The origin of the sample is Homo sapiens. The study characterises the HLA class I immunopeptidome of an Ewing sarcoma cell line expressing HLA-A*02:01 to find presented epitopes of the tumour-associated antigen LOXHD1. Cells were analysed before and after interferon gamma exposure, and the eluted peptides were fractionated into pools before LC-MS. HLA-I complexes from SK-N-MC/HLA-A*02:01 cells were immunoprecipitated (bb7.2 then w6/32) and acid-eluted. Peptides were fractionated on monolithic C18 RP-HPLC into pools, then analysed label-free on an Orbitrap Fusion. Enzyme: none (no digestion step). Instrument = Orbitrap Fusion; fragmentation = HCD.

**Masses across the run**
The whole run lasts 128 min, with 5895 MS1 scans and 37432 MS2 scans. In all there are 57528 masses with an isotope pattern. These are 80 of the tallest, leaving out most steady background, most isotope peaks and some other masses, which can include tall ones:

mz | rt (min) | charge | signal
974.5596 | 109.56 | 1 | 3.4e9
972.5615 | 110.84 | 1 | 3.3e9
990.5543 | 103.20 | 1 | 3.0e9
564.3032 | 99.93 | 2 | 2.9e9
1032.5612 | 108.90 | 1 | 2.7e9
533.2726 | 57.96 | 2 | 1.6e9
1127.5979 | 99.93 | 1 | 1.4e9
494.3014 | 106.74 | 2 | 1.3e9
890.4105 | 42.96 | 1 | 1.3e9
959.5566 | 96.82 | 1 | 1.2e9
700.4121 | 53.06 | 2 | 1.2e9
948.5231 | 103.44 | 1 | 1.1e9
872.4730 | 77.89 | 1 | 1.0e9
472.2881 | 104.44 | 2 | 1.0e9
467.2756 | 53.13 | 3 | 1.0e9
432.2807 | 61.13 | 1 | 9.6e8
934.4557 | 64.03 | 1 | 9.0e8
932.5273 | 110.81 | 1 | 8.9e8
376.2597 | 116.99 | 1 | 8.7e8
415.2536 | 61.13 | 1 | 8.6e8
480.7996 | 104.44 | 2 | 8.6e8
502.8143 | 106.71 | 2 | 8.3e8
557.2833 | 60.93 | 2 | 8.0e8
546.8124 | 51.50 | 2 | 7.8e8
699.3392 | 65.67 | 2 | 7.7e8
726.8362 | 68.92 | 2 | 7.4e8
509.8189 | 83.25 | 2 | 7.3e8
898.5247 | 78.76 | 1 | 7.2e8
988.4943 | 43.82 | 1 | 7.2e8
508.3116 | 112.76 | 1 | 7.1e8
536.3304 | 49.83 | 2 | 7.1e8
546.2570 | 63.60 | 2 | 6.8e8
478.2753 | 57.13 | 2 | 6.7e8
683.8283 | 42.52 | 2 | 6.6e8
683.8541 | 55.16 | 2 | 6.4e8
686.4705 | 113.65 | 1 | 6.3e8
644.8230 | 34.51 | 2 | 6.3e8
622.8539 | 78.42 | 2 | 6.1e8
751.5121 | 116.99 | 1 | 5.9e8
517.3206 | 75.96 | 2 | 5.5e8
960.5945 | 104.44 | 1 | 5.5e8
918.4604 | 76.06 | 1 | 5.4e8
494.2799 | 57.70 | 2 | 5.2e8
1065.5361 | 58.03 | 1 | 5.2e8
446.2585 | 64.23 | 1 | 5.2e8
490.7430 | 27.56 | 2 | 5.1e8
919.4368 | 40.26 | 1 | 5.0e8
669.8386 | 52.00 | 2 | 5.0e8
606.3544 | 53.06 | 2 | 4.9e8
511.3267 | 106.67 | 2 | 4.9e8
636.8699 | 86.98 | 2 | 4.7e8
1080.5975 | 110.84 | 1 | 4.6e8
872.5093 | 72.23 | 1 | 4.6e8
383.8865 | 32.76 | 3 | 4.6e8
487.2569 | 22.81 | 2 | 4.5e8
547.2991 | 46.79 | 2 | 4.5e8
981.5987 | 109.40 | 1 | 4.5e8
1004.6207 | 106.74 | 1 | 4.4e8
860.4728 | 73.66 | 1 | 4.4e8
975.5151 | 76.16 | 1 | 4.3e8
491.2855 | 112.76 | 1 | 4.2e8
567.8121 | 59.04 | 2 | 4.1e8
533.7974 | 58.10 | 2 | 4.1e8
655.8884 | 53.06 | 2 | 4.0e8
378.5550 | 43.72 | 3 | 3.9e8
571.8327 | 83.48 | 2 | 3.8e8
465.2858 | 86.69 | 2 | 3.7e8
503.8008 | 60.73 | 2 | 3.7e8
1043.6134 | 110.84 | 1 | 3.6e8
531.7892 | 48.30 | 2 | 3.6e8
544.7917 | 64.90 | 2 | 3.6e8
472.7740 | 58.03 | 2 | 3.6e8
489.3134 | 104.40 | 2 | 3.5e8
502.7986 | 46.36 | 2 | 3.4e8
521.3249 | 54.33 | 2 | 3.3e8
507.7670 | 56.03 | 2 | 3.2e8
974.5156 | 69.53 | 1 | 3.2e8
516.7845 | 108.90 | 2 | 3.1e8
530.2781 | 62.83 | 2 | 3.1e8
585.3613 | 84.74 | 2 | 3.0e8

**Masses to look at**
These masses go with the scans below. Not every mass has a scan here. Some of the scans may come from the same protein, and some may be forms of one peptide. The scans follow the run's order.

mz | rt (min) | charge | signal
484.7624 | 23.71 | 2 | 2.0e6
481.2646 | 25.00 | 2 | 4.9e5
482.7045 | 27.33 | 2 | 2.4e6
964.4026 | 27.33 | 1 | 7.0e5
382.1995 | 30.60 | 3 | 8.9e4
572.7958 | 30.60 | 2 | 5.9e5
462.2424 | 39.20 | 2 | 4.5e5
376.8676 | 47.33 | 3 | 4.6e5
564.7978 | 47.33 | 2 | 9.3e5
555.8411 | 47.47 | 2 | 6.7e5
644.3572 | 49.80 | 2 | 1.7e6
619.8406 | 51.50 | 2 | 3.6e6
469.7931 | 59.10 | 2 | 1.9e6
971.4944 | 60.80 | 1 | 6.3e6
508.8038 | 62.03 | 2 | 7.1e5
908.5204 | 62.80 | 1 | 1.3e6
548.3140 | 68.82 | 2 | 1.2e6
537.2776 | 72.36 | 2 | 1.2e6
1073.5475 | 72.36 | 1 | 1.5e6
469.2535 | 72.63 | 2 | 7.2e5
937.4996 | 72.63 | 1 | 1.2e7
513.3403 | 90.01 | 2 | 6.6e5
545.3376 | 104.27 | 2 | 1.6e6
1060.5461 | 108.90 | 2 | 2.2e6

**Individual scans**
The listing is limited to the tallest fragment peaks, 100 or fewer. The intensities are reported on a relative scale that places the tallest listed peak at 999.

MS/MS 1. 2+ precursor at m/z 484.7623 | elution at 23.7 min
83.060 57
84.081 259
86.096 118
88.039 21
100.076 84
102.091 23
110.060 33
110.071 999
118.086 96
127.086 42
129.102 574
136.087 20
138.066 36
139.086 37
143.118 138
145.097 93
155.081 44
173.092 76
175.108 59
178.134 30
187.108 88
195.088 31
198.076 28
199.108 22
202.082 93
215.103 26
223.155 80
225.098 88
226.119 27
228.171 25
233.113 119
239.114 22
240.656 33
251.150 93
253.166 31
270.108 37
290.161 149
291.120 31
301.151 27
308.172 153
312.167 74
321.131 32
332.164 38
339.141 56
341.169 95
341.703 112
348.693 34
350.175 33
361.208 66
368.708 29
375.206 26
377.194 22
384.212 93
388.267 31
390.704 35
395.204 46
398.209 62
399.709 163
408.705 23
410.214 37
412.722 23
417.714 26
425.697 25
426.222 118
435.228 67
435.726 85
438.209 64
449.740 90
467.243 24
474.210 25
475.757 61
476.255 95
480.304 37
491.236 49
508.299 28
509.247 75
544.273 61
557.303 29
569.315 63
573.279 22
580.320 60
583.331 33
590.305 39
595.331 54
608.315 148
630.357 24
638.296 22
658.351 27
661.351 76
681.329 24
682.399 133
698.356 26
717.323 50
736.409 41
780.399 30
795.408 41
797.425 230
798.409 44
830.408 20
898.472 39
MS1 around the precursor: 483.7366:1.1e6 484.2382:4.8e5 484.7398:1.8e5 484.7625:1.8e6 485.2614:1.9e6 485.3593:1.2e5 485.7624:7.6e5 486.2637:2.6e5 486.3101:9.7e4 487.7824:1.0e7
Sequence: GLHSNVKDV 0.99
Ion assignments:
* 84.081 = K-NH3 immonium
* 86.096 = L/I immonium
* 88.039 = D immonium
* 100.076 = y1-H2O+
* 110.071 = H immonium
* 118.086 = y1+
* 143.118 = a2+
* 202.082 = SN internal
* 215.103 = y2-H2O+
* 223.155 = LH-CO internal
* 225.098 = HS internal
* 228.171 = VK internal
* 233.113 = y2+
* 251.150 = LH internal
* 290.161 = b3-H2O+
* 301.151 = SNV internal
* 308.172 = b3+
* 321.131 = HSN-H2O internal
* 339.141 = HSN internal
* 361.208 = y3+
* 368.708 = b7++
* 377.194 = b4-H2O+
* 390.704 = y7-H2O++
* 395.204 = b4+
* 399.709 = y7++
* 426.222 = b8++
* 438.209 = HSNV internal
* 475.757 = prec-H2O++
* 491.236 = b5-H2O+
* 509.247 = b5+
* 580.320 = a6+
* 590.305 = b6-H2O+
* 608.315 = b6+
* 661.351 = y6+
* 736.409 = b7+
* 780.399 = y7-H2O+
* 798.409 = y7+
Another precursor seems to contribute: ATDIRTHGV (2+), giving b2+ 173.092, y2+ 175.108, y3+ 312.167, b5+ 557.303, y5+ 569.315, b6+ 658.351, y6+ 682.399, b7+ 795.408, y7+ 797.425, y8+ 898.472

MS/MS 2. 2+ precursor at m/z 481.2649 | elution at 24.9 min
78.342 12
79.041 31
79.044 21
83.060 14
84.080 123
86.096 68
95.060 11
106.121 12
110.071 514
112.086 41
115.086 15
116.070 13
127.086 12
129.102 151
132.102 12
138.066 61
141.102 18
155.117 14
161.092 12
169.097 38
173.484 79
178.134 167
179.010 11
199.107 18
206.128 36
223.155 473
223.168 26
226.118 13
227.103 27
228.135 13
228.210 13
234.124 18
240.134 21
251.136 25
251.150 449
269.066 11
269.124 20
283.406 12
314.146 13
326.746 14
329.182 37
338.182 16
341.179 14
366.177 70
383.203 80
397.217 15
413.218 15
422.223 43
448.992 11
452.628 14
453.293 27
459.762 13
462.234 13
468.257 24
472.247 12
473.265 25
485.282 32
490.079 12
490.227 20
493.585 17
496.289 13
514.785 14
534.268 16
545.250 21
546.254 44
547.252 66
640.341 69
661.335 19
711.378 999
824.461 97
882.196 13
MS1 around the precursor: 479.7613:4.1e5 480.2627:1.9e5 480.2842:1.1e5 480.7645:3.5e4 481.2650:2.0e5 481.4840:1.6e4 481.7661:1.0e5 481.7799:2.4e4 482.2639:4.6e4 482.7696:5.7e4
Sequence: HLPERPAAA 0.85
Ion assignments:
* 86.096 = L/I immonium
* 110.071 = H immonium
* 112.086 = R-NH3 immonium
* 141.102 = PA-CO internal
* 161.092 = y2+
* 169.097 = PA internal
* 199.107 = PE-CO internal
* 223.155 = a2+
* 227.103 = PE internal
* 240.134 = PAA internal
* 251.150 = b2+
* 329.182 = y4+
* 383.203 = PER internal
* 468.257 = y5-NH3+
* 485.282 = y5+
* 496.289 = LPER internal
* 711.378 = y7+
* 824.461 = y8+

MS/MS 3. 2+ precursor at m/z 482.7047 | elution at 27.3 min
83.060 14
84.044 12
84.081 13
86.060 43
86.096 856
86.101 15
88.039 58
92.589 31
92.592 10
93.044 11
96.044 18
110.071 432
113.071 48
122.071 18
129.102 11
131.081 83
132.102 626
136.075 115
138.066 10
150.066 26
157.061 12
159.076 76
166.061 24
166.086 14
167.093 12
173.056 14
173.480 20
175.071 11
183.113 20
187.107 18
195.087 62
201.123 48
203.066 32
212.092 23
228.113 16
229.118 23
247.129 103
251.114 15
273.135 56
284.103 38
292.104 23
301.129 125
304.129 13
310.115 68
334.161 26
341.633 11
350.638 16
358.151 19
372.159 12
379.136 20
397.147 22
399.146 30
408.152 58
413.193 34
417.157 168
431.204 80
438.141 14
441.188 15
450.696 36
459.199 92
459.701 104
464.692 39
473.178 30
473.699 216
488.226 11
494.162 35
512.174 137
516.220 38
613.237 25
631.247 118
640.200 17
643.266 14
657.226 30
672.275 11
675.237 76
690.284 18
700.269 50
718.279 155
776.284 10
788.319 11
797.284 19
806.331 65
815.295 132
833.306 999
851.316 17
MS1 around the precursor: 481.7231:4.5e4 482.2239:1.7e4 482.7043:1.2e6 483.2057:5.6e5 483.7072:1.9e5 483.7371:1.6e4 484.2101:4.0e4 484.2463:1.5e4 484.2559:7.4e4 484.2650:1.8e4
Sequence: GTYHGDSDL 0.99
Ion assignments:
* 86.096 = L/I immonium
* 88.039 = D immonium
* 110.071 = H immonium
* 131.081 = a2+
* 132.102 = y1+
* 136.075 = Y immonium
* 159.076 = b2+
* 167.093 = HG-CO internal
* 173.056 = GD internal
* 175.071 = DS-CO internal
* 195.087 = HG internal
* 203.066 = DS internal
* 229.118 = y2-H2O+
* 247.129 = y2+
* 273.135 = YH-CO internal
* 301.129 = YH internal
* 304.129 = b3-H2O+
* 310.115 = HGD internal
* 334.161 = y3+
* 350.638 = b7-H2O++
* 358.151 = YHG internal
* 397.147 = HGDS internal
* 408.152 = b8-H2O++
* 417.157 = b8++
* 431.204 = a4+
* 441.188 = b4-H2O+
* 459.199 = b4+
* 473.178 = YHGD internal
* 473.699 = prec-H2O++
* 488.226 = a5+
* 516.220 = b5+
* 613.237 = b6-H2O+
* 631.247 = b6+
* 643.266 = y6+
* 690.284 = a7+
* 700.269 = b7-H2O+
* 718.279 = b7+
* 788.319 = y7-H2O+
* 806.331 = y7+
* 815.295 = b8-H2O+
* 833.306 = b8+

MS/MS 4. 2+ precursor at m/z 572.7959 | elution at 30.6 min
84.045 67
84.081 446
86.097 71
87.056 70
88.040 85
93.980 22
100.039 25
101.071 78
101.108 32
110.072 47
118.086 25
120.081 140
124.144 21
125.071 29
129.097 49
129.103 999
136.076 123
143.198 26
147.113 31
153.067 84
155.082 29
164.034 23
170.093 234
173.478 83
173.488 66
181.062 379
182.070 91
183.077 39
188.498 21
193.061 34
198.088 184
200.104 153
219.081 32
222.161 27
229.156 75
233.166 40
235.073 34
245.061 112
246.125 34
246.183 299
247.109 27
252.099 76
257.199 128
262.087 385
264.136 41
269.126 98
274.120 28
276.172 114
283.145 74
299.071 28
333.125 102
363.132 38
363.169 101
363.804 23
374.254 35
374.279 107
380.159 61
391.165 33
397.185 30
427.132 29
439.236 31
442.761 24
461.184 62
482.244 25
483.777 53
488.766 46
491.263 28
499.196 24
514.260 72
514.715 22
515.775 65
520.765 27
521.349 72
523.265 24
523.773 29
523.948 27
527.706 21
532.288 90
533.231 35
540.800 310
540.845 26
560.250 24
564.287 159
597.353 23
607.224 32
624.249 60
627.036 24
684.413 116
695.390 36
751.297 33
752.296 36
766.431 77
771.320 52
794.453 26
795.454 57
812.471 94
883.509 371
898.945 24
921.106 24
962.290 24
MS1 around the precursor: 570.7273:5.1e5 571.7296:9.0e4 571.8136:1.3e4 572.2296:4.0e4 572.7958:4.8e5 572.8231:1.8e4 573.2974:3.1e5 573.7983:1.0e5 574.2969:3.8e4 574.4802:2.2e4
Sequence: NM(ox)AQYFKKV 0.99
Ion assignments:
* 84.045 = Q-NH3 immonium
* 84.081 = K-NH3 immonium
* 87.056 = a1+
* 101.071 = Q immonium
* 101.108 = K immonium
* 118.086 = y1+
* 120.081 = F immonium
* 136.076 = Y immonium
* 198.088 = b2-CH4SO+
* 229.156 = y2-NH3+
* 245.061 = b2-NH3+
* 246.183 = y2+
* 262.087 = b2+
* 269.126 = b3-CH4SO+
* 333.125 = b3+
* 363.169 = AQY internal
* 374.279 = y3+
* 397.185 = b4-CH4SO+
* 439.236 = YFK internal
* 461.184 = b4+
* 483.777 = y8-CH4SO++
* 514.260 = b8++
* 515.775 = y8++
* 521.349 = y4+
* 540.800 = prec-CH4SO++
* 560.250 = b5-CH4SO+
* 564.287 = prec-NH3++
* 607.224 = b5-NH3+
* 624.249 = b5+
* 684.413 = y5+
* 771.320 = b6+
* 812.471 = y6+
* 883.509 = y7+

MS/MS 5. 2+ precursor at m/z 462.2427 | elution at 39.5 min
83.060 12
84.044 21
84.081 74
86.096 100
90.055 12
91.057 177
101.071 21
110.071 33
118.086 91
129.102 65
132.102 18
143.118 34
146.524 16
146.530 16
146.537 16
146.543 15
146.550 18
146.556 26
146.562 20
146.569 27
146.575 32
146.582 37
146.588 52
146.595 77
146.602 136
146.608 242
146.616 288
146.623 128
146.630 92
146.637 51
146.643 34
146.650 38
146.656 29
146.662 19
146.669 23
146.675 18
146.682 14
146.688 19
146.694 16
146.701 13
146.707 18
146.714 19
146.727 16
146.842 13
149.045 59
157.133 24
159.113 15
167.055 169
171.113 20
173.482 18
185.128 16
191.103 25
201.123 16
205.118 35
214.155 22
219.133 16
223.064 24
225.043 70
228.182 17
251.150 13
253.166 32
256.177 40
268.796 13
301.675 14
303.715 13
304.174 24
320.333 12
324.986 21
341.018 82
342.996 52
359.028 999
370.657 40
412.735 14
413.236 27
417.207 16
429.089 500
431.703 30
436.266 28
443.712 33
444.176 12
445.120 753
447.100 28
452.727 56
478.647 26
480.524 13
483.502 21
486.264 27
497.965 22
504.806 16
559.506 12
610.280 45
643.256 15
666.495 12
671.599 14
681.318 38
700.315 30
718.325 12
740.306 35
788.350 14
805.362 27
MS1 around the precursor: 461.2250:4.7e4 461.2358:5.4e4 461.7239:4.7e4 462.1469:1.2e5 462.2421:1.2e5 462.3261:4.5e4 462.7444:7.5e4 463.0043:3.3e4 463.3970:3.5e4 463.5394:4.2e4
Sequence: no peptide assigned

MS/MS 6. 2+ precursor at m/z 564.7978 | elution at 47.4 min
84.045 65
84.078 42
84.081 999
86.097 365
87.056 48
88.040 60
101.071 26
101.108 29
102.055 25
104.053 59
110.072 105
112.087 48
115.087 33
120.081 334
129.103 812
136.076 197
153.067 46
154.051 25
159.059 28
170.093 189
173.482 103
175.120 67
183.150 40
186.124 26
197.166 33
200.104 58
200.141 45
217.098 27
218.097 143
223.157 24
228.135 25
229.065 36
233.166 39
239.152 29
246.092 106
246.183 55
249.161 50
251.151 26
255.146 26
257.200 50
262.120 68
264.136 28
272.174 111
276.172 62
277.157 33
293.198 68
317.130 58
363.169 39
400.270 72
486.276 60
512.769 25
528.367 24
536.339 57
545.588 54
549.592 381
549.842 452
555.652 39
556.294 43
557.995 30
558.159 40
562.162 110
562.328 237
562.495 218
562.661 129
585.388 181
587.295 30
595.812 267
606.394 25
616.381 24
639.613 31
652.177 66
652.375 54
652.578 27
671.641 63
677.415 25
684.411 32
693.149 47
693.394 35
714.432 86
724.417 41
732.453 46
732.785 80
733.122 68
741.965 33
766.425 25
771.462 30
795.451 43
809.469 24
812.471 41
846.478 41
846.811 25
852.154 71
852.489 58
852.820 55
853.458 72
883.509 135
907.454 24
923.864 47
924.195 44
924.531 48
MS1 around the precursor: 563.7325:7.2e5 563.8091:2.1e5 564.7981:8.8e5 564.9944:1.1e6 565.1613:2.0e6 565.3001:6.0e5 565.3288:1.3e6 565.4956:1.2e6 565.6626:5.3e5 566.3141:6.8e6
Compared with scan 4, this peptide measures about 16.00 Da lighter. The peaks in common include that scan's y2+, y5+, y6+ and y7+. Moved by the same mass: that scan's b2+ to 246.092, b3+ to 317.130.
Sequence: NMAQYFKKV 0.90
Ion assignments:
* 84.045 = Q-NH3 immonium
* 84.081 = K-NH3 immonium
* 87.056 = a1+
* 101.071 = Q immonium
* 101.108 = K immonium
* 104.053 = M immonium
* 120.081 = F immonium
* 136.076 = Y immonium
* 218.097 = a2+
* 229.065 = b2-NH3+
* 246.092 = b2+
* 246.183 = y2+
* 317.130 = b3+
* 684.411 = y5+
* 795.451 = y6-NH3+
* 812.471 = y6+
* 883.509 = y7+

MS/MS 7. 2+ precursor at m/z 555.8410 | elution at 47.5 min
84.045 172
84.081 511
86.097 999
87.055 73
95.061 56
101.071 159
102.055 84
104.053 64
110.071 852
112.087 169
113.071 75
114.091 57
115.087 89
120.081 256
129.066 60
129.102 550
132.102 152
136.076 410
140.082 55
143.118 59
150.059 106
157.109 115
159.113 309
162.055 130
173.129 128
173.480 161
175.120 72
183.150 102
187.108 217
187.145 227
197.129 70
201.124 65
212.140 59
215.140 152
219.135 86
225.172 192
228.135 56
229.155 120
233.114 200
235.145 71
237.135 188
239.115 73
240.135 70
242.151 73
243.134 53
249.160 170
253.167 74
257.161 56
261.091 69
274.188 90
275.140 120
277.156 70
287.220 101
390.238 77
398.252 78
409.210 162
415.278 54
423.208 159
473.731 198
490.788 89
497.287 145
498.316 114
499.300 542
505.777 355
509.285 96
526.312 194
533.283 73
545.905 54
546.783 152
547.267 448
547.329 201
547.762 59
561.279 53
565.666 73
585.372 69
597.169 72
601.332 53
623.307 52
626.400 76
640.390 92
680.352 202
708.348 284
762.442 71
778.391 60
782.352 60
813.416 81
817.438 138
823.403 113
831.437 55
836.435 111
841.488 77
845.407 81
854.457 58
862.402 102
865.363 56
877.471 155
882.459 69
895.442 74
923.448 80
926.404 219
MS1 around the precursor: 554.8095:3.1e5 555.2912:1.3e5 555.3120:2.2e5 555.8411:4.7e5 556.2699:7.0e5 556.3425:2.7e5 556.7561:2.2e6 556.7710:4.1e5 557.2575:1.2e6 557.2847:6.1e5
Sequence: RLQQPRLSL 0.99
Ion assignments:
* 84.045 = Q-NH3 immonium
* 86.097 = L/I immonium
* 101.071 = Q immonium
* 112.087 = R-NH3 immonium
* 114.091 = y1-H2O+
* 132.102 = y1+
* 201.124 = y2-H2O+
* 219.135 = y2+
* 253.167 = b2-NH3+
* 390.238 = b6++
* 398.252 = b3+
* 498.316 = a4+
* 509.285 = b4-NH3+
* 526.312 = b4+
* 547.329 = prec-NH3++
* 585.372 = y5+
* 762.442 = b6-NH3+
* 841.488 = y7+

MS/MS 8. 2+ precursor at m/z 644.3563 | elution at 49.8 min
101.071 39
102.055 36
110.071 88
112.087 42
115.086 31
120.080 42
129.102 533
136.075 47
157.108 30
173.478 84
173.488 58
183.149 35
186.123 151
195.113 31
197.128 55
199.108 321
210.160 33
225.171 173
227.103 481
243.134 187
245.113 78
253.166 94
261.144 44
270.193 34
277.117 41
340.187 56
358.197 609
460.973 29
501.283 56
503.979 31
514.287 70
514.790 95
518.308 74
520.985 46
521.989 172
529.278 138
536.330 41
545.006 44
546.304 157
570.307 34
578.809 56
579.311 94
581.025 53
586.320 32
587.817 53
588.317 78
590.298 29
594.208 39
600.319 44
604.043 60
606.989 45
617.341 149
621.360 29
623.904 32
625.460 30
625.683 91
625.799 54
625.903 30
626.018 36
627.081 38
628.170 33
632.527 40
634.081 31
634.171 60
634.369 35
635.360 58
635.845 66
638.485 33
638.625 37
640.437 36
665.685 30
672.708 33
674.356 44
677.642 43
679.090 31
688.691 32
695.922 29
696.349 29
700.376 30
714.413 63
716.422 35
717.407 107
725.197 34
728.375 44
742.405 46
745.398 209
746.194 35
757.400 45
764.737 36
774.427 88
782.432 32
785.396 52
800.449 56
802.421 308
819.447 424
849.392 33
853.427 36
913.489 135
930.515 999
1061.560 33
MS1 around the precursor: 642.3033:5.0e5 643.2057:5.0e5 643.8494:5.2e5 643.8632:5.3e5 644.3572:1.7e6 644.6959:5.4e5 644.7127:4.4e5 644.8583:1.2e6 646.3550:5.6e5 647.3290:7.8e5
Sequence: RLFEAQGKPEL 0.99
Ion assignments:
* 101.071 = Q immonium
* 102.055 = E immonium
* 112.087 = R-NH3 immonium
* 120.080 = F immonium
* 243.134 = y2-H2O+
* 253.166 = b2-NH3+
* 261.144 = y2+
* 270.193 = b2+
* 340.187 = y3-H2O+
* 358.197 = y3+
* 514.287 = b9++
* 518.308 = a4+
* 529.278 = b4-NH3+
* 546.304 = b4+
* 578.809 = b10++
* 600.319 = b5-NH3+
* 617.341 = b5+
* 635.845 = prec-NH3++
* 717.407 = a6+
* 728.375 = b6-NH3+
* 742.405 = y7+
* 745.398 = b6+
* 774.427 = a7+
* 785.396 = b7-NH3+
* 802.421 = b7+
* 913.489 = b8-NH3+
* 930.515 = b8+

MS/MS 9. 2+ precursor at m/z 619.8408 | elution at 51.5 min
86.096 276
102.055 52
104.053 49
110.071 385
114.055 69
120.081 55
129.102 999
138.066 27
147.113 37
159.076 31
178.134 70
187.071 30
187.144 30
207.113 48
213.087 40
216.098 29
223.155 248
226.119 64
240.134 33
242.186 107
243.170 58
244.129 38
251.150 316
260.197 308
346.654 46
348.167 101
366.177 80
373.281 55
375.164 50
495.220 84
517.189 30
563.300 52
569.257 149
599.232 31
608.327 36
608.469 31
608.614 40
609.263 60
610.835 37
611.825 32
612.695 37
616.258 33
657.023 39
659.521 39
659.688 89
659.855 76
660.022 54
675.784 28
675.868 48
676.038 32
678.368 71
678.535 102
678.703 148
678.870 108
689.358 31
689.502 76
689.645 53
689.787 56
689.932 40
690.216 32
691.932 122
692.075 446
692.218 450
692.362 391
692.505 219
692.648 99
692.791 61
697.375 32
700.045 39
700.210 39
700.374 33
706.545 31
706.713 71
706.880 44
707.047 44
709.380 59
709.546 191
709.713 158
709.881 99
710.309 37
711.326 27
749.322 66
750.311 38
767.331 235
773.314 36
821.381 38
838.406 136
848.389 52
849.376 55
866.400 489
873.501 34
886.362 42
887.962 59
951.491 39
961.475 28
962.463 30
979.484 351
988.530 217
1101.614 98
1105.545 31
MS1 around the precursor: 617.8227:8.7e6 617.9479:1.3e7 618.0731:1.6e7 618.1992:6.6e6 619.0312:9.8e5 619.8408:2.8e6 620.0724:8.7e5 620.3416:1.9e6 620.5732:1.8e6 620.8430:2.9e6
Sequence: HLDENTGVIKL 0.99
Ion assignments:
* 86.096 = L/I immonium
* 102.055 = E immonium
* 110.071 = H immonium
* 223.155 = a2+
* 242.186 = y2-H2O+
* 243.170 = y2-NH3+
* 251.150 = b2+
* 260.197 = y2+
* 346.654 = b6-H2O++
* 348.167 = b3-H2O+
* 366.177 = b3+
* 373.281 = y3+
* 375.164 = b7-H2O++
* 495.220 = b4+
* 609.263 = b5+
* 610.835 = prec-H2O++
* 710.309 = b6+
* 749.322 = b7-H2O+
* 750.311 = b7-NH3+
* 767.331 = b7+
* 838.406 = a8+
* 848.389 = b8-H2O+
* 849.376 = b8-NH3+
* 866.400 = b8+
* 873.501 = y8+
* 951.491 = a9+
* 961.475 = b9-H2O+
* 962.463 = b9-NH3+
* 979.484 = b9+
* 988.530 = y9+
* 1101.614 = y10+

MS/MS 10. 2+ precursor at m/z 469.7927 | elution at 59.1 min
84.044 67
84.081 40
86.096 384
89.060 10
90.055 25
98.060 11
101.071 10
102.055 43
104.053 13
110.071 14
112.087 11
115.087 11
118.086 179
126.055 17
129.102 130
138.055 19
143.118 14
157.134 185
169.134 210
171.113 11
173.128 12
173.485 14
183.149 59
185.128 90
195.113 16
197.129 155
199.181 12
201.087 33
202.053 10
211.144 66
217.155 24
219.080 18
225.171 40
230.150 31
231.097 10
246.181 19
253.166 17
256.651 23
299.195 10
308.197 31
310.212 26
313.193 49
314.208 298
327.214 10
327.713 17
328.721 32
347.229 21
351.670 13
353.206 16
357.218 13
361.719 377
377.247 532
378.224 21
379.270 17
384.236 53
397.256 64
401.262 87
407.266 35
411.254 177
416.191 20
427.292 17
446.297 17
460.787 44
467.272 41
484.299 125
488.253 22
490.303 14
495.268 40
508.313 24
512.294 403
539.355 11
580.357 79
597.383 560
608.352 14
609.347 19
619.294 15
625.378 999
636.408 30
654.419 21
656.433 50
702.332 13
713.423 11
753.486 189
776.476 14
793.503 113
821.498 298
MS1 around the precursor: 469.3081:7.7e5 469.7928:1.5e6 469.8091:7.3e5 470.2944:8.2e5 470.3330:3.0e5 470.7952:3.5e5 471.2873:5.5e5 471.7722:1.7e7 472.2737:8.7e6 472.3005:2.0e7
Sequence: RLGGQLPVV 0.99
Ion assignments:
* 84.044 = Q-NH3 immonium
* 86.096 = L/I immonium
* 101.071 = Q immonium
* 112.087 = R-NH3 immonium
* 118.086 = y1+
* 143.118 = LG-CO internal
* 169.134 = PV-CO internal
* 171.113 = LG internal
* 183.149 = LP-CO internal
* 197.129 = PV internal
* 211.144 = LP internal
* 217.155 = y2+
* 253.166 = b2-NH3+
* 256.651 = b5++
* 310.212 = LPV internal
* 313.193 = b6++
* 314.208 = y3+
* 327.214 = b3+
* 353.206 = b7-NH3++
* 361.719 = b7++
* 384.236 = b4+
* 411.254 = b8++
* 427.292 = y4+
* 460.787 = prec-H2O++
* 484.299 = a5+
* 495.268 = b5-NH3+
* 512.294 = b5+
* 597.383 = a6+
* 608.352 = b6-NH3+
* 625.378 = b6+
* 793.503 = a8+
* 821.498 = b8+

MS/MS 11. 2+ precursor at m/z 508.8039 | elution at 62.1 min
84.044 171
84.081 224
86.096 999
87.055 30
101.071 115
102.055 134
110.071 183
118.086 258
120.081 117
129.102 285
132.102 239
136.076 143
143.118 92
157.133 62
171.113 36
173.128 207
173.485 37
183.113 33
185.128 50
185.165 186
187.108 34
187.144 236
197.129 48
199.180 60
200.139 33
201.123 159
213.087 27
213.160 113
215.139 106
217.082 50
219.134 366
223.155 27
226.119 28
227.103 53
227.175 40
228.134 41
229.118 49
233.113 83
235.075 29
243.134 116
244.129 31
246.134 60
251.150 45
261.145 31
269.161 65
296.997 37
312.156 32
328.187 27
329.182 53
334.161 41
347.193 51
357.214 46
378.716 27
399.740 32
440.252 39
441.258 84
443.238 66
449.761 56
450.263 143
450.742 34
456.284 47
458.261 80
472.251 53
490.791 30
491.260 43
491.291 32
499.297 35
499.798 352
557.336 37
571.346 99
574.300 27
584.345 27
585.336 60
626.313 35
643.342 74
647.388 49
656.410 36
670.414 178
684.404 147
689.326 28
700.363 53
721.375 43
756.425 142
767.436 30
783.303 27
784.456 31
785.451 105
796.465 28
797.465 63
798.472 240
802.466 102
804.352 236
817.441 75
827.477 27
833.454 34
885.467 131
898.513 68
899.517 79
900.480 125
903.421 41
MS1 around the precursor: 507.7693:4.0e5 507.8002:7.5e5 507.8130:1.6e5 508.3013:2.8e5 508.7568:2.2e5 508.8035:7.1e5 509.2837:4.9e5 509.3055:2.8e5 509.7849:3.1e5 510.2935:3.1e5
Sequence: TLKDIVQTV 0.99
Ion assignments:
* 84.044 = Q-NH3 immonium
* 84.081 = K-NH3 immonium
* 86.096 = L/I immonium
* 101.071 = Q immonium
* 118.086 = y1+
* 187.144 = a2+
* 197.129 = b2-H2O+
* 200.139 = VQ-CO internal
* 201.123 = y2-H2O+
* 215.139 = b2+
* 219.134 = y2+
* 228.134 = VQ internal
* 229.118 = DI internal
* 244.129 = KD internal
* 329.182 = y3-H2O+
* 347.193 = y3+
* 357.214 = LKD internal
* 399.740 = b7++
* 440.252 = b4-H2O+
* 441.258 = b8-H2O++
* 449.761 = y8-NH3++
* 450.263 = b8++
* 456.284 = KDIV internal
* 458.261 = b4+
* 499.798 = prec-H2O++
* 571.346 = b5+
* 670.414 = b6+
* 784.456 = y7-H2O+
* 798.472 = b7+
* 802.466 = y7+
* 899.517 = b8+
Another precursor seems to contribute: IVDDFGTHL (2+), giving y1+ 132.102, b2+ 213.160, y2+ 269.161, b3+ 328.187, y5+ 574.300, y6+ 689.326, y7+ 804.352, y8+ 903.421

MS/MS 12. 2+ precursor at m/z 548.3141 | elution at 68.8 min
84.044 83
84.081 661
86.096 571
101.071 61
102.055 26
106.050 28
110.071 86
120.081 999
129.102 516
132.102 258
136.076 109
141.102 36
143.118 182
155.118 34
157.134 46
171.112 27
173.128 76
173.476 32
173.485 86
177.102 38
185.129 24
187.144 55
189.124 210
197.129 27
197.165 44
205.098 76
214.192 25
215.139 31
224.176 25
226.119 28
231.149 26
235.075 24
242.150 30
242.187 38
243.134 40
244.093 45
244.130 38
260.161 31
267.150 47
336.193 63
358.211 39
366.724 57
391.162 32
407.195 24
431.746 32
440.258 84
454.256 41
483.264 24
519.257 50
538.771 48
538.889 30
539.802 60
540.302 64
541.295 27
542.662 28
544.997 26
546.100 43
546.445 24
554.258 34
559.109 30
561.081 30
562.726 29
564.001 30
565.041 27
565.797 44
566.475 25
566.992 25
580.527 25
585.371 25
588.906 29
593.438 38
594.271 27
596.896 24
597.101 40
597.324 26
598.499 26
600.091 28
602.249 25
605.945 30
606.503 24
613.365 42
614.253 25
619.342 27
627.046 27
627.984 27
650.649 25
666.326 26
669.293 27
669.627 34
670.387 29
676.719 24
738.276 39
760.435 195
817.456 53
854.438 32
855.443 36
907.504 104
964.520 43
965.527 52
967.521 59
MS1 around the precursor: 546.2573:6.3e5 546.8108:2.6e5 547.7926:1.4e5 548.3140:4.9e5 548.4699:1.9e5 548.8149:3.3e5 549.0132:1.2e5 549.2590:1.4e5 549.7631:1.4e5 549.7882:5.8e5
Sequence: KLKDGAFFGL 0.99
Ion assignments:
* 84.081 = K-NH3 immonium
* 86.096 = L/I immonium
* 120.081 = F immonium
* 132.102 = y1+
* 171.112 = y2-H2O+
* 189.124 = y2+
* 214.192 = a2+
* 224.176 = b2-H2O+
* 242.187 = b2+
* 244.093 = DGA internal
* 336.193 = y3+
* 391.162 = DGAF internal
* 454.256 = b8++
* 483.264 = y4+
* 539.802 = prec-NH3++
* 540.302 = prec-NH3++ isotope
* 585.371 = a6+
* 613.365 = b6+
* 760.435 = b7+
* 854.438 = y8+
* 907.504 = b8+
* 964.520 = b9+
* 965.527 = b9+ isotope
* 967.521 = y9+

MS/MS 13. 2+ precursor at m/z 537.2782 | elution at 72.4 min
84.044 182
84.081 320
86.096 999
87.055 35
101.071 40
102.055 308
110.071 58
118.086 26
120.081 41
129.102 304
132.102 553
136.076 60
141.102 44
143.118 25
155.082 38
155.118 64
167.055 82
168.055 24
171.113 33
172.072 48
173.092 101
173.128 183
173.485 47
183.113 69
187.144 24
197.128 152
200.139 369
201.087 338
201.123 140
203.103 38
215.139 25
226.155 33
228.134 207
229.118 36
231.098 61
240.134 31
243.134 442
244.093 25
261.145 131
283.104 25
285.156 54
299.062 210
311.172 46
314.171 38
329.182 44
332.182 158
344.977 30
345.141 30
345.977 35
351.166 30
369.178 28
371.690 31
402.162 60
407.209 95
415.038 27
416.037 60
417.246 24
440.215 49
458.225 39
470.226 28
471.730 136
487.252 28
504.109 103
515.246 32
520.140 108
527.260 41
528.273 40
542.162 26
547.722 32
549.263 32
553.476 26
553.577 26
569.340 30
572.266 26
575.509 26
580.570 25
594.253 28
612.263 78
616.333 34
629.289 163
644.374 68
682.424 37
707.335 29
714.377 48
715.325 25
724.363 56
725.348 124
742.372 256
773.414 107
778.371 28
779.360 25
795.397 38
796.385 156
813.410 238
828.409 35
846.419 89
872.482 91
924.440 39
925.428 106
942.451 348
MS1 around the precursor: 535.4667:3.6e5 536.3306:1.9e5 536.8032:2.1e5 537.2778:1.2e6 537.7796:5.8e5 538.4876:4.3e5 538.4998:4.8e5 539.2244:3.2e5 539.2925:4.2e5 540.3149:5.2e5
Sequence: NITENGIAEL 0.99
Ion assignments:
* 84.044 = E-H2O immonium
* 86.096 = L/I immonium
* 87.055 = a1+
* 102.055 = E immonium
* 132.102 = y1+
* 143.118 = GI-CO internal
* 171.113 = GI internal
* 172.072 = NG internal
* 173.092 = AE-CO internal
* 187.144 = IT-CO internal
* 197.128 = IT-H2O internal
* 200.139 = a2+
* 201.087 = AE internal
* 203.103 = TE-CO internal
* 215.139 = IT internal
* 228.134 = b2+
* 231.098 = TE internal
* 243.134 = y2-H2O+
* 244.093 = EN internal
* 261.145 = y2+
* 285.156 = NGI internal
* 311.172 = b3-H2O+
* 314.171 = y3-H2O+
* 329.182 = b3+
* 332.182 = y3+
* 345.141 = TEN internal
* 402.162 = TENG internal
* 440.215 = b4-H2O+
* 458.225 = b4+
* 528.273 = prec-H2O++
* 572.266 = b5+
* 612.263 = b6-NH3+
* 616.333 = y6+
* 629.289 = b6+
* 714.377 = a7+
* 724.363 = b7-H2O+
* 725.348 = b7-NH3+
* 742.372 = b7+
* 795.397 = b8-H2O+
* 796.385 = b8-NH3+
* 813.410 = b8+
* 828.409 = y8-H2O+
* 846.419 = y8+
* 924.440 = b9-H2O+
* 925.428 = b9-NH3+
* 942.451 = b9+

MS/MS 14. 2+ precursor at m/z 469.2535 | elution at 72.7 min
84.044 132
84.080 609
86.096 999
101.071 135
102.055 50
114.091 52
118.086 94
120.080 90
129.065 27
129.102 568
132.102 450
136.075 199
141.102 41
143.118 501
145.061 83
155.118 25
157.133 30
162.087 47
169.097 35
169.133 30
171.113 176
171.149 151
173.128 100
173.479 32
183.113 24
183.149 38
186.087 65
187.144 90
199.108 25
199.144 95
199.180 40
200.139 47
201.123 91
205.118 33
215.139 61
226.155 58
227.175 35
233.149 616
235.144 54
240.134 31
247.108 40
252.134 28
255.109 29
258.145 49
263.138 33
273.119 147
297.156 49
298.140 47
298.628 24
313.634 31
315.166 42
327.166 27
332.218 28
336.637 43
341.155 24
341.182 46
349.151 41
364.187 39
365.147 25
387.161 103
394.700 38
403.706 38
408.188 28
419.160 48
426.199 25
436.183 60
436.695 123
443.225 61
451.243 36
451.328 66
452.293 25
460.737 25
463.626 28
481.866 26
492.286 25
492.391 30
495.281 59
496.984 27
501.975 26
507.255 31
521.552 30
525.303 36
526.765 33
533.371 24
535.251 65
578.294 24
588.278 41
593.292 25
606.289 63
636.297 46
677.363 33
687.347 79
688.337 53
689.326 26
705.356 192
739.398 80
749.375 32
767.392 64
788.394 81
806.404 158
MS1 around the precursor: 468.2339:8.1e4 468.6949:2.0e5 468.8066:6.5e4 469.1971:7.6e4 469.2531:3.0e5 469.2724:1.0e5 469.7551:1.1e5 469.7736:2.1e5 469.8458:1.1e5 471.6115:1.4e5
Sequence: GLSGQYVTL 0.99
Ion assignments:
* 84.044 = Q-NH3 immonium
* 86.096 = L/I immonium
* 101.071 = Q immonium
* 114.091 = y1-H2O+
* 132.102 = y1+
* 136.075 = Y immonium
* 143.118 = a2+
* 145.061 = SG internal
* 171.113 = b2+
* 173.128 = LS-CO internal
* 183.113 = LS-H2O internal
* 186.087 = GQ internal
* 201.123 = LS internal
* 215.139 = y2-H2O+
* 233.149 = y2+
* 235.144 = YV-CO internal
* 240.134 = b3-H2O+
* 255.109 = SGQ-H2O internal
* 258.145 = b3+
* 263.138 = YV internal
* 273.119 = SGQ internal
* 297.156 = b4-H2O+
* 315.166 = b4+
* 332.218 = y3+
* 349.151 = GQY internal
* 364.187 = YVT internal
* 426.199 = b5-NH3+
* 436.183 = SGQY internal
* 443.225 = b5+
* 460.737 = prec-NH3++
* 495.281 = y4+
* 578.294 = a6+
* 588.278 = b6-H2O+
* 606.289 = b6+
* 677.363 = a7+
* 687.347 = b7-H2O+
* 705.356 = b7+
* 767.392 = y7+
* 788.394 = b8-H2O+
* 806.404 = b8+

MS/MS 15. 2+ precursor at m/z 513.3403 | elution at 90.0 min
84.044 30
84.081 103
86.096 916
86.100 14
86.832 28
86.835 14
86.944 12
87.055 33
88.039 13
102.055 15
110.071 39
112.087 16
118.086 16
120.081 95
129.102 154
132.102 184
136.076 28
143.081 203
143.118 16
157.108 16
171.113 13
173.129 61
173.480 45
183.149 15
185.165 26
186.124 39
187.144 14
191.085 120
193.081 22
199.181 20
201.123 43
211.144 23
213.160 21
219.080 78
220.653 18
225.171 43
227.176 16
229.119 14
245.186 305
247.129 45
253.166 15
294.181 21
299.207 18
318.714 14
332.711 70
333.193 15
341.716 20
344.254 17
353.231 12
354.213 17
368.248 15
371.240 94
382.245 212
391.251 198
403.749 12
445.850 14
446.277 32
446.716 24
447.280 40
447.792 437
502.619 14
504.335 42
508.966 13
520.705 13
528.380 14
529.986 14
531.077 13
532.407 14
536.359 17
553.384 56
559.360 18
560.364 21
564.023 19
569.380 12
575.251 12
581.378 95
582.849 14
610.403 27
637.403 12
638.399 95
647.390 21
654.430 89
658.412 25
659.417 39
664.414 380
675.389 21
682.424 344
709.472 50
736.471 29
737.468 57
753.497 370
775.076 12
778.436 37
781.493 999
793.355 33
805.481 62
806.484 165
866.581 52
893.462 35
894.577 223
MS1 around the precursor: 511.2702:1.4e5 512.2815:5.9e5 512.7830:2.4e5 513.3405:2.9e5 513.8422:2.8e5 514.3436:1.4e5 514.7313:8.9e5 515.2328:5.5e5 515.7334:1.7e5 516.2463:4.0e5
Sequence: RLTPLTVLL 0.99
Ion assignments:
* 86.096 = L/I immonium
* 112.087 = R-NH3 immonium
* 132.102 = y1+
* 173.129 = TV-CO internal
* 183.149 = PL-CO internal
* 185.165 = VL-CO internal
* 201.123 = TV internal
* 211.144 = PL internal
* 213.160 = VL internal
* 227.176 = y2-H2O+
* 245.186 = y2+
* 253.166 = b2-NH3+
* 332.711 = b6-H2O++
* 341.716 = b6++
* 344.254 = y3+
* 353.231 = b3-H2O+
* 354.213 = b3-NH3+
* 371.240 = b3+
* 382.245 = b7-H2O++
* 391.251 = b7++
* 447.792 = b8++
* 504.335 = prec-H2O++
* 553.384 = a5+
* 581.378 = b5+
* 654.430 = a6+
* 664.414 = b6-H2O+
* 682.424 = b6+
* 753.497 = a7+
* 781.493 = b7+
* 866.581 = a8+
* 894.577 = b8+

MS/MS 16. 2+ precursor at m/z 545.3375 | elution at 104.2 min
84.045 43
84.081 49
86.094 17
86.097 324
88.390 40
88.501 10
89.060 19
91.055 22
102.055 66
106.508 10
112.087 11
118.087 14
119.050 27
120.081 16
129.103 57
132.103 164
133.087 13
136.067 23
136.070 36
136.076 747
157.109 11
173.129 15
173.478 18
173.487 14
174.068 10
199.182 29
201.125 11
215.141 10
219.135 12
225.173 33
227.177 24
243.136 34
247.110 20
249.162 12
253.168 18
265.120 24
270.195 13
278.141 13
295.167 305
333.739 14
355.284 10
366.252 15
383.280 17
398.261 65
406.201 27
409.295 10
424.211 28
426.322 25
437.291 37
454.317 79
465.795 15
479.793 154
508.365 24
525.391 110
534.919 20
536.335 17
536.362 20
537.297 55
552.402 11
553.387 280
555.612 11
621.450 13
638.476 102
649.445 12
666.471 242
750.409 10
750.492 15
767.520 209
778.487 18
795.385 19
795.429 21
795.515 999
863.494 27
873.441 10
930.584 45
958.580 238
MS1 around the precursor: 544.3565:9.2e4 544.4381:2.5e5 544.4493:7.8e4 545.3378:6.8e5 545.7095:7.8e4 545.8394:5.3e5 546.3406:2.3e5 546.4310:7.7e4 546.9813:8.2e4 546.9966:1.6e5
Sequence: IARVILEYI 0.80
Ion assignments:
* 84.045 = E-H2O immonium
* 86.097 = L/I immonium
* 102.055 = E immonium
* 112.087 = R-NH3 immonium
* 132.103 = y1+
* 136.076 = Y immonium
* 199.182 = IL-CO internal
* 215.141 = LE-CO internal
* 227.177 = IL internal
* 243.136 = LE internal
* 295.167 = y2+
* 333.739 = b6++
* 398.261 = b7++
* 406.201 = y3-H2O+
* 424.211 = y3+
* 479.793 = b8++
* 525.391 = a5+
* 536.335 = prec-H2O++
* 536.362 = b5-NH3+
* 537.297 = y4+
* 553.387 = b5+
* 638.476 = a6+
* 649.445 = b6-NH3+
* 666.471 = b6+
* 767.520 = a7+
* 778.487 = b7-NH3+
* 795.515 = b7+
* 930.584 = a8+
* 958.580 = b8+

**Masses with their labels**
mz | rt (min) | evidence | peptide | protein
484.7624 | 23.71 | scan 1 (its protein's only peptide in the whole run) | GLHSNVKDV | PACS1 (rests on one peptide)
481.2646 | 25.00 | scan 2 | HLPERPAAA | BRD1
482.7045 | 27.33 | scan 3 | GTYHGDSDL | TUBB4A (or a close relative)
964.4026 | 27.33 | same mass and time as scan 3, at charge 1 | GTYHGDSDL | TUBB4A (or a close relative)
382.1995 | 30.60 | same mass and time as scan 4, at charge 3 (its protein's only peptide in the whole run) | NM(ox)AQYFKKV | PLCG1 (rests on one peptide)
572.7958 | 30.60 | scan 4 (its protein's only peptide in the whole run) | NM(ox)AQYFKKV | PLCG1 (rests on one peptide)
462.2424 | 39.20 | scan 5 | unassigned | -
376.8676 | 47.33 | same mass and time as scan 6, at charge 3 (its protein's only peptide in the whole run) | NMAQYFKKV | PLCG1 (rests on one peptide)
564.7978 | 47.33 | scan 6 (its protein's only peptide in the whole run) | NMAQYFKKV | PLCG1 (rests on one peptide)
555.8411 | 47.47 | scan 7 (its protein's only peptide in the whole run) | RLQQPRLSL | SLAIN2 (rests on one peptide)
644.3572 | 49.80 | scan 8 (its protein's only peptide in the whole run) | RLFEAQGKPEL | PDRG1 (rests on one peptide)
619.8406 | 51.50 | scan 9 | HLDENTGVIKL | PCDH20
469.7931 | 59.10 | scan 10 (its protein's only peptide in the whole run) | RLGGQLPVV | PHLDB1 (rests on one peptide)
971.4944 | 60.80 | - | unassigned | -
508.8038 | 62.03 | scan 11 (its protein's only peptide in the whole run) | TLKDIVQTV | TENT5C (rests on one peptide)
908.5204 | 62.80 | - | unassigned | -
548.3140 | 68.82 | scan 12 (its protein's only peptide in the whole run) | KLKDGAFFGL | LRIG2 (rests on one peptide)
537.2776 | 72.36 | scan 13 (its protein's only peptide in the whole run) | NITENGIAEL | FBXL4 (rests on one peptide)
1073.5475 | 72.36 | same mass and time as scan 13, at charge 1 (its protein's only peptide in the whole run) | NITENGIAEL | FBXL4 (rests on one peptide)
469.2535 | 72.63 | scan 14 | GLSGQYVTL | PCDH20
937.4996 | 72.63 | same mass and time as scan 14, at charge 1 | GLSGQYVTL | PCDH20
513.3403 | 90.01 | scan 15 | RLTPLTVLL | BRD1
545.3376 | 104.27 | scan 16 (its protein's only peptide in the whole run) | IARVILEYI (uncertain) | SLC44A4, if the peptide is right (rests on one peptide)
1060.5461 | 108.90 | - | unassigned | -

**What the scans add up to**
- Scans 2 and 15: 2 peptides of Bromodomain-containing protein 1 (BRD1, O95696). These scans cover residues 563-571 and 682-690 of its 1058 residues.
- Scans 9 and 14: 2 peptides of Protocadherin-20 (PCDH20, Q8N6Y1). These scans cover residues 125-133 and 372-382 of its 951 residues.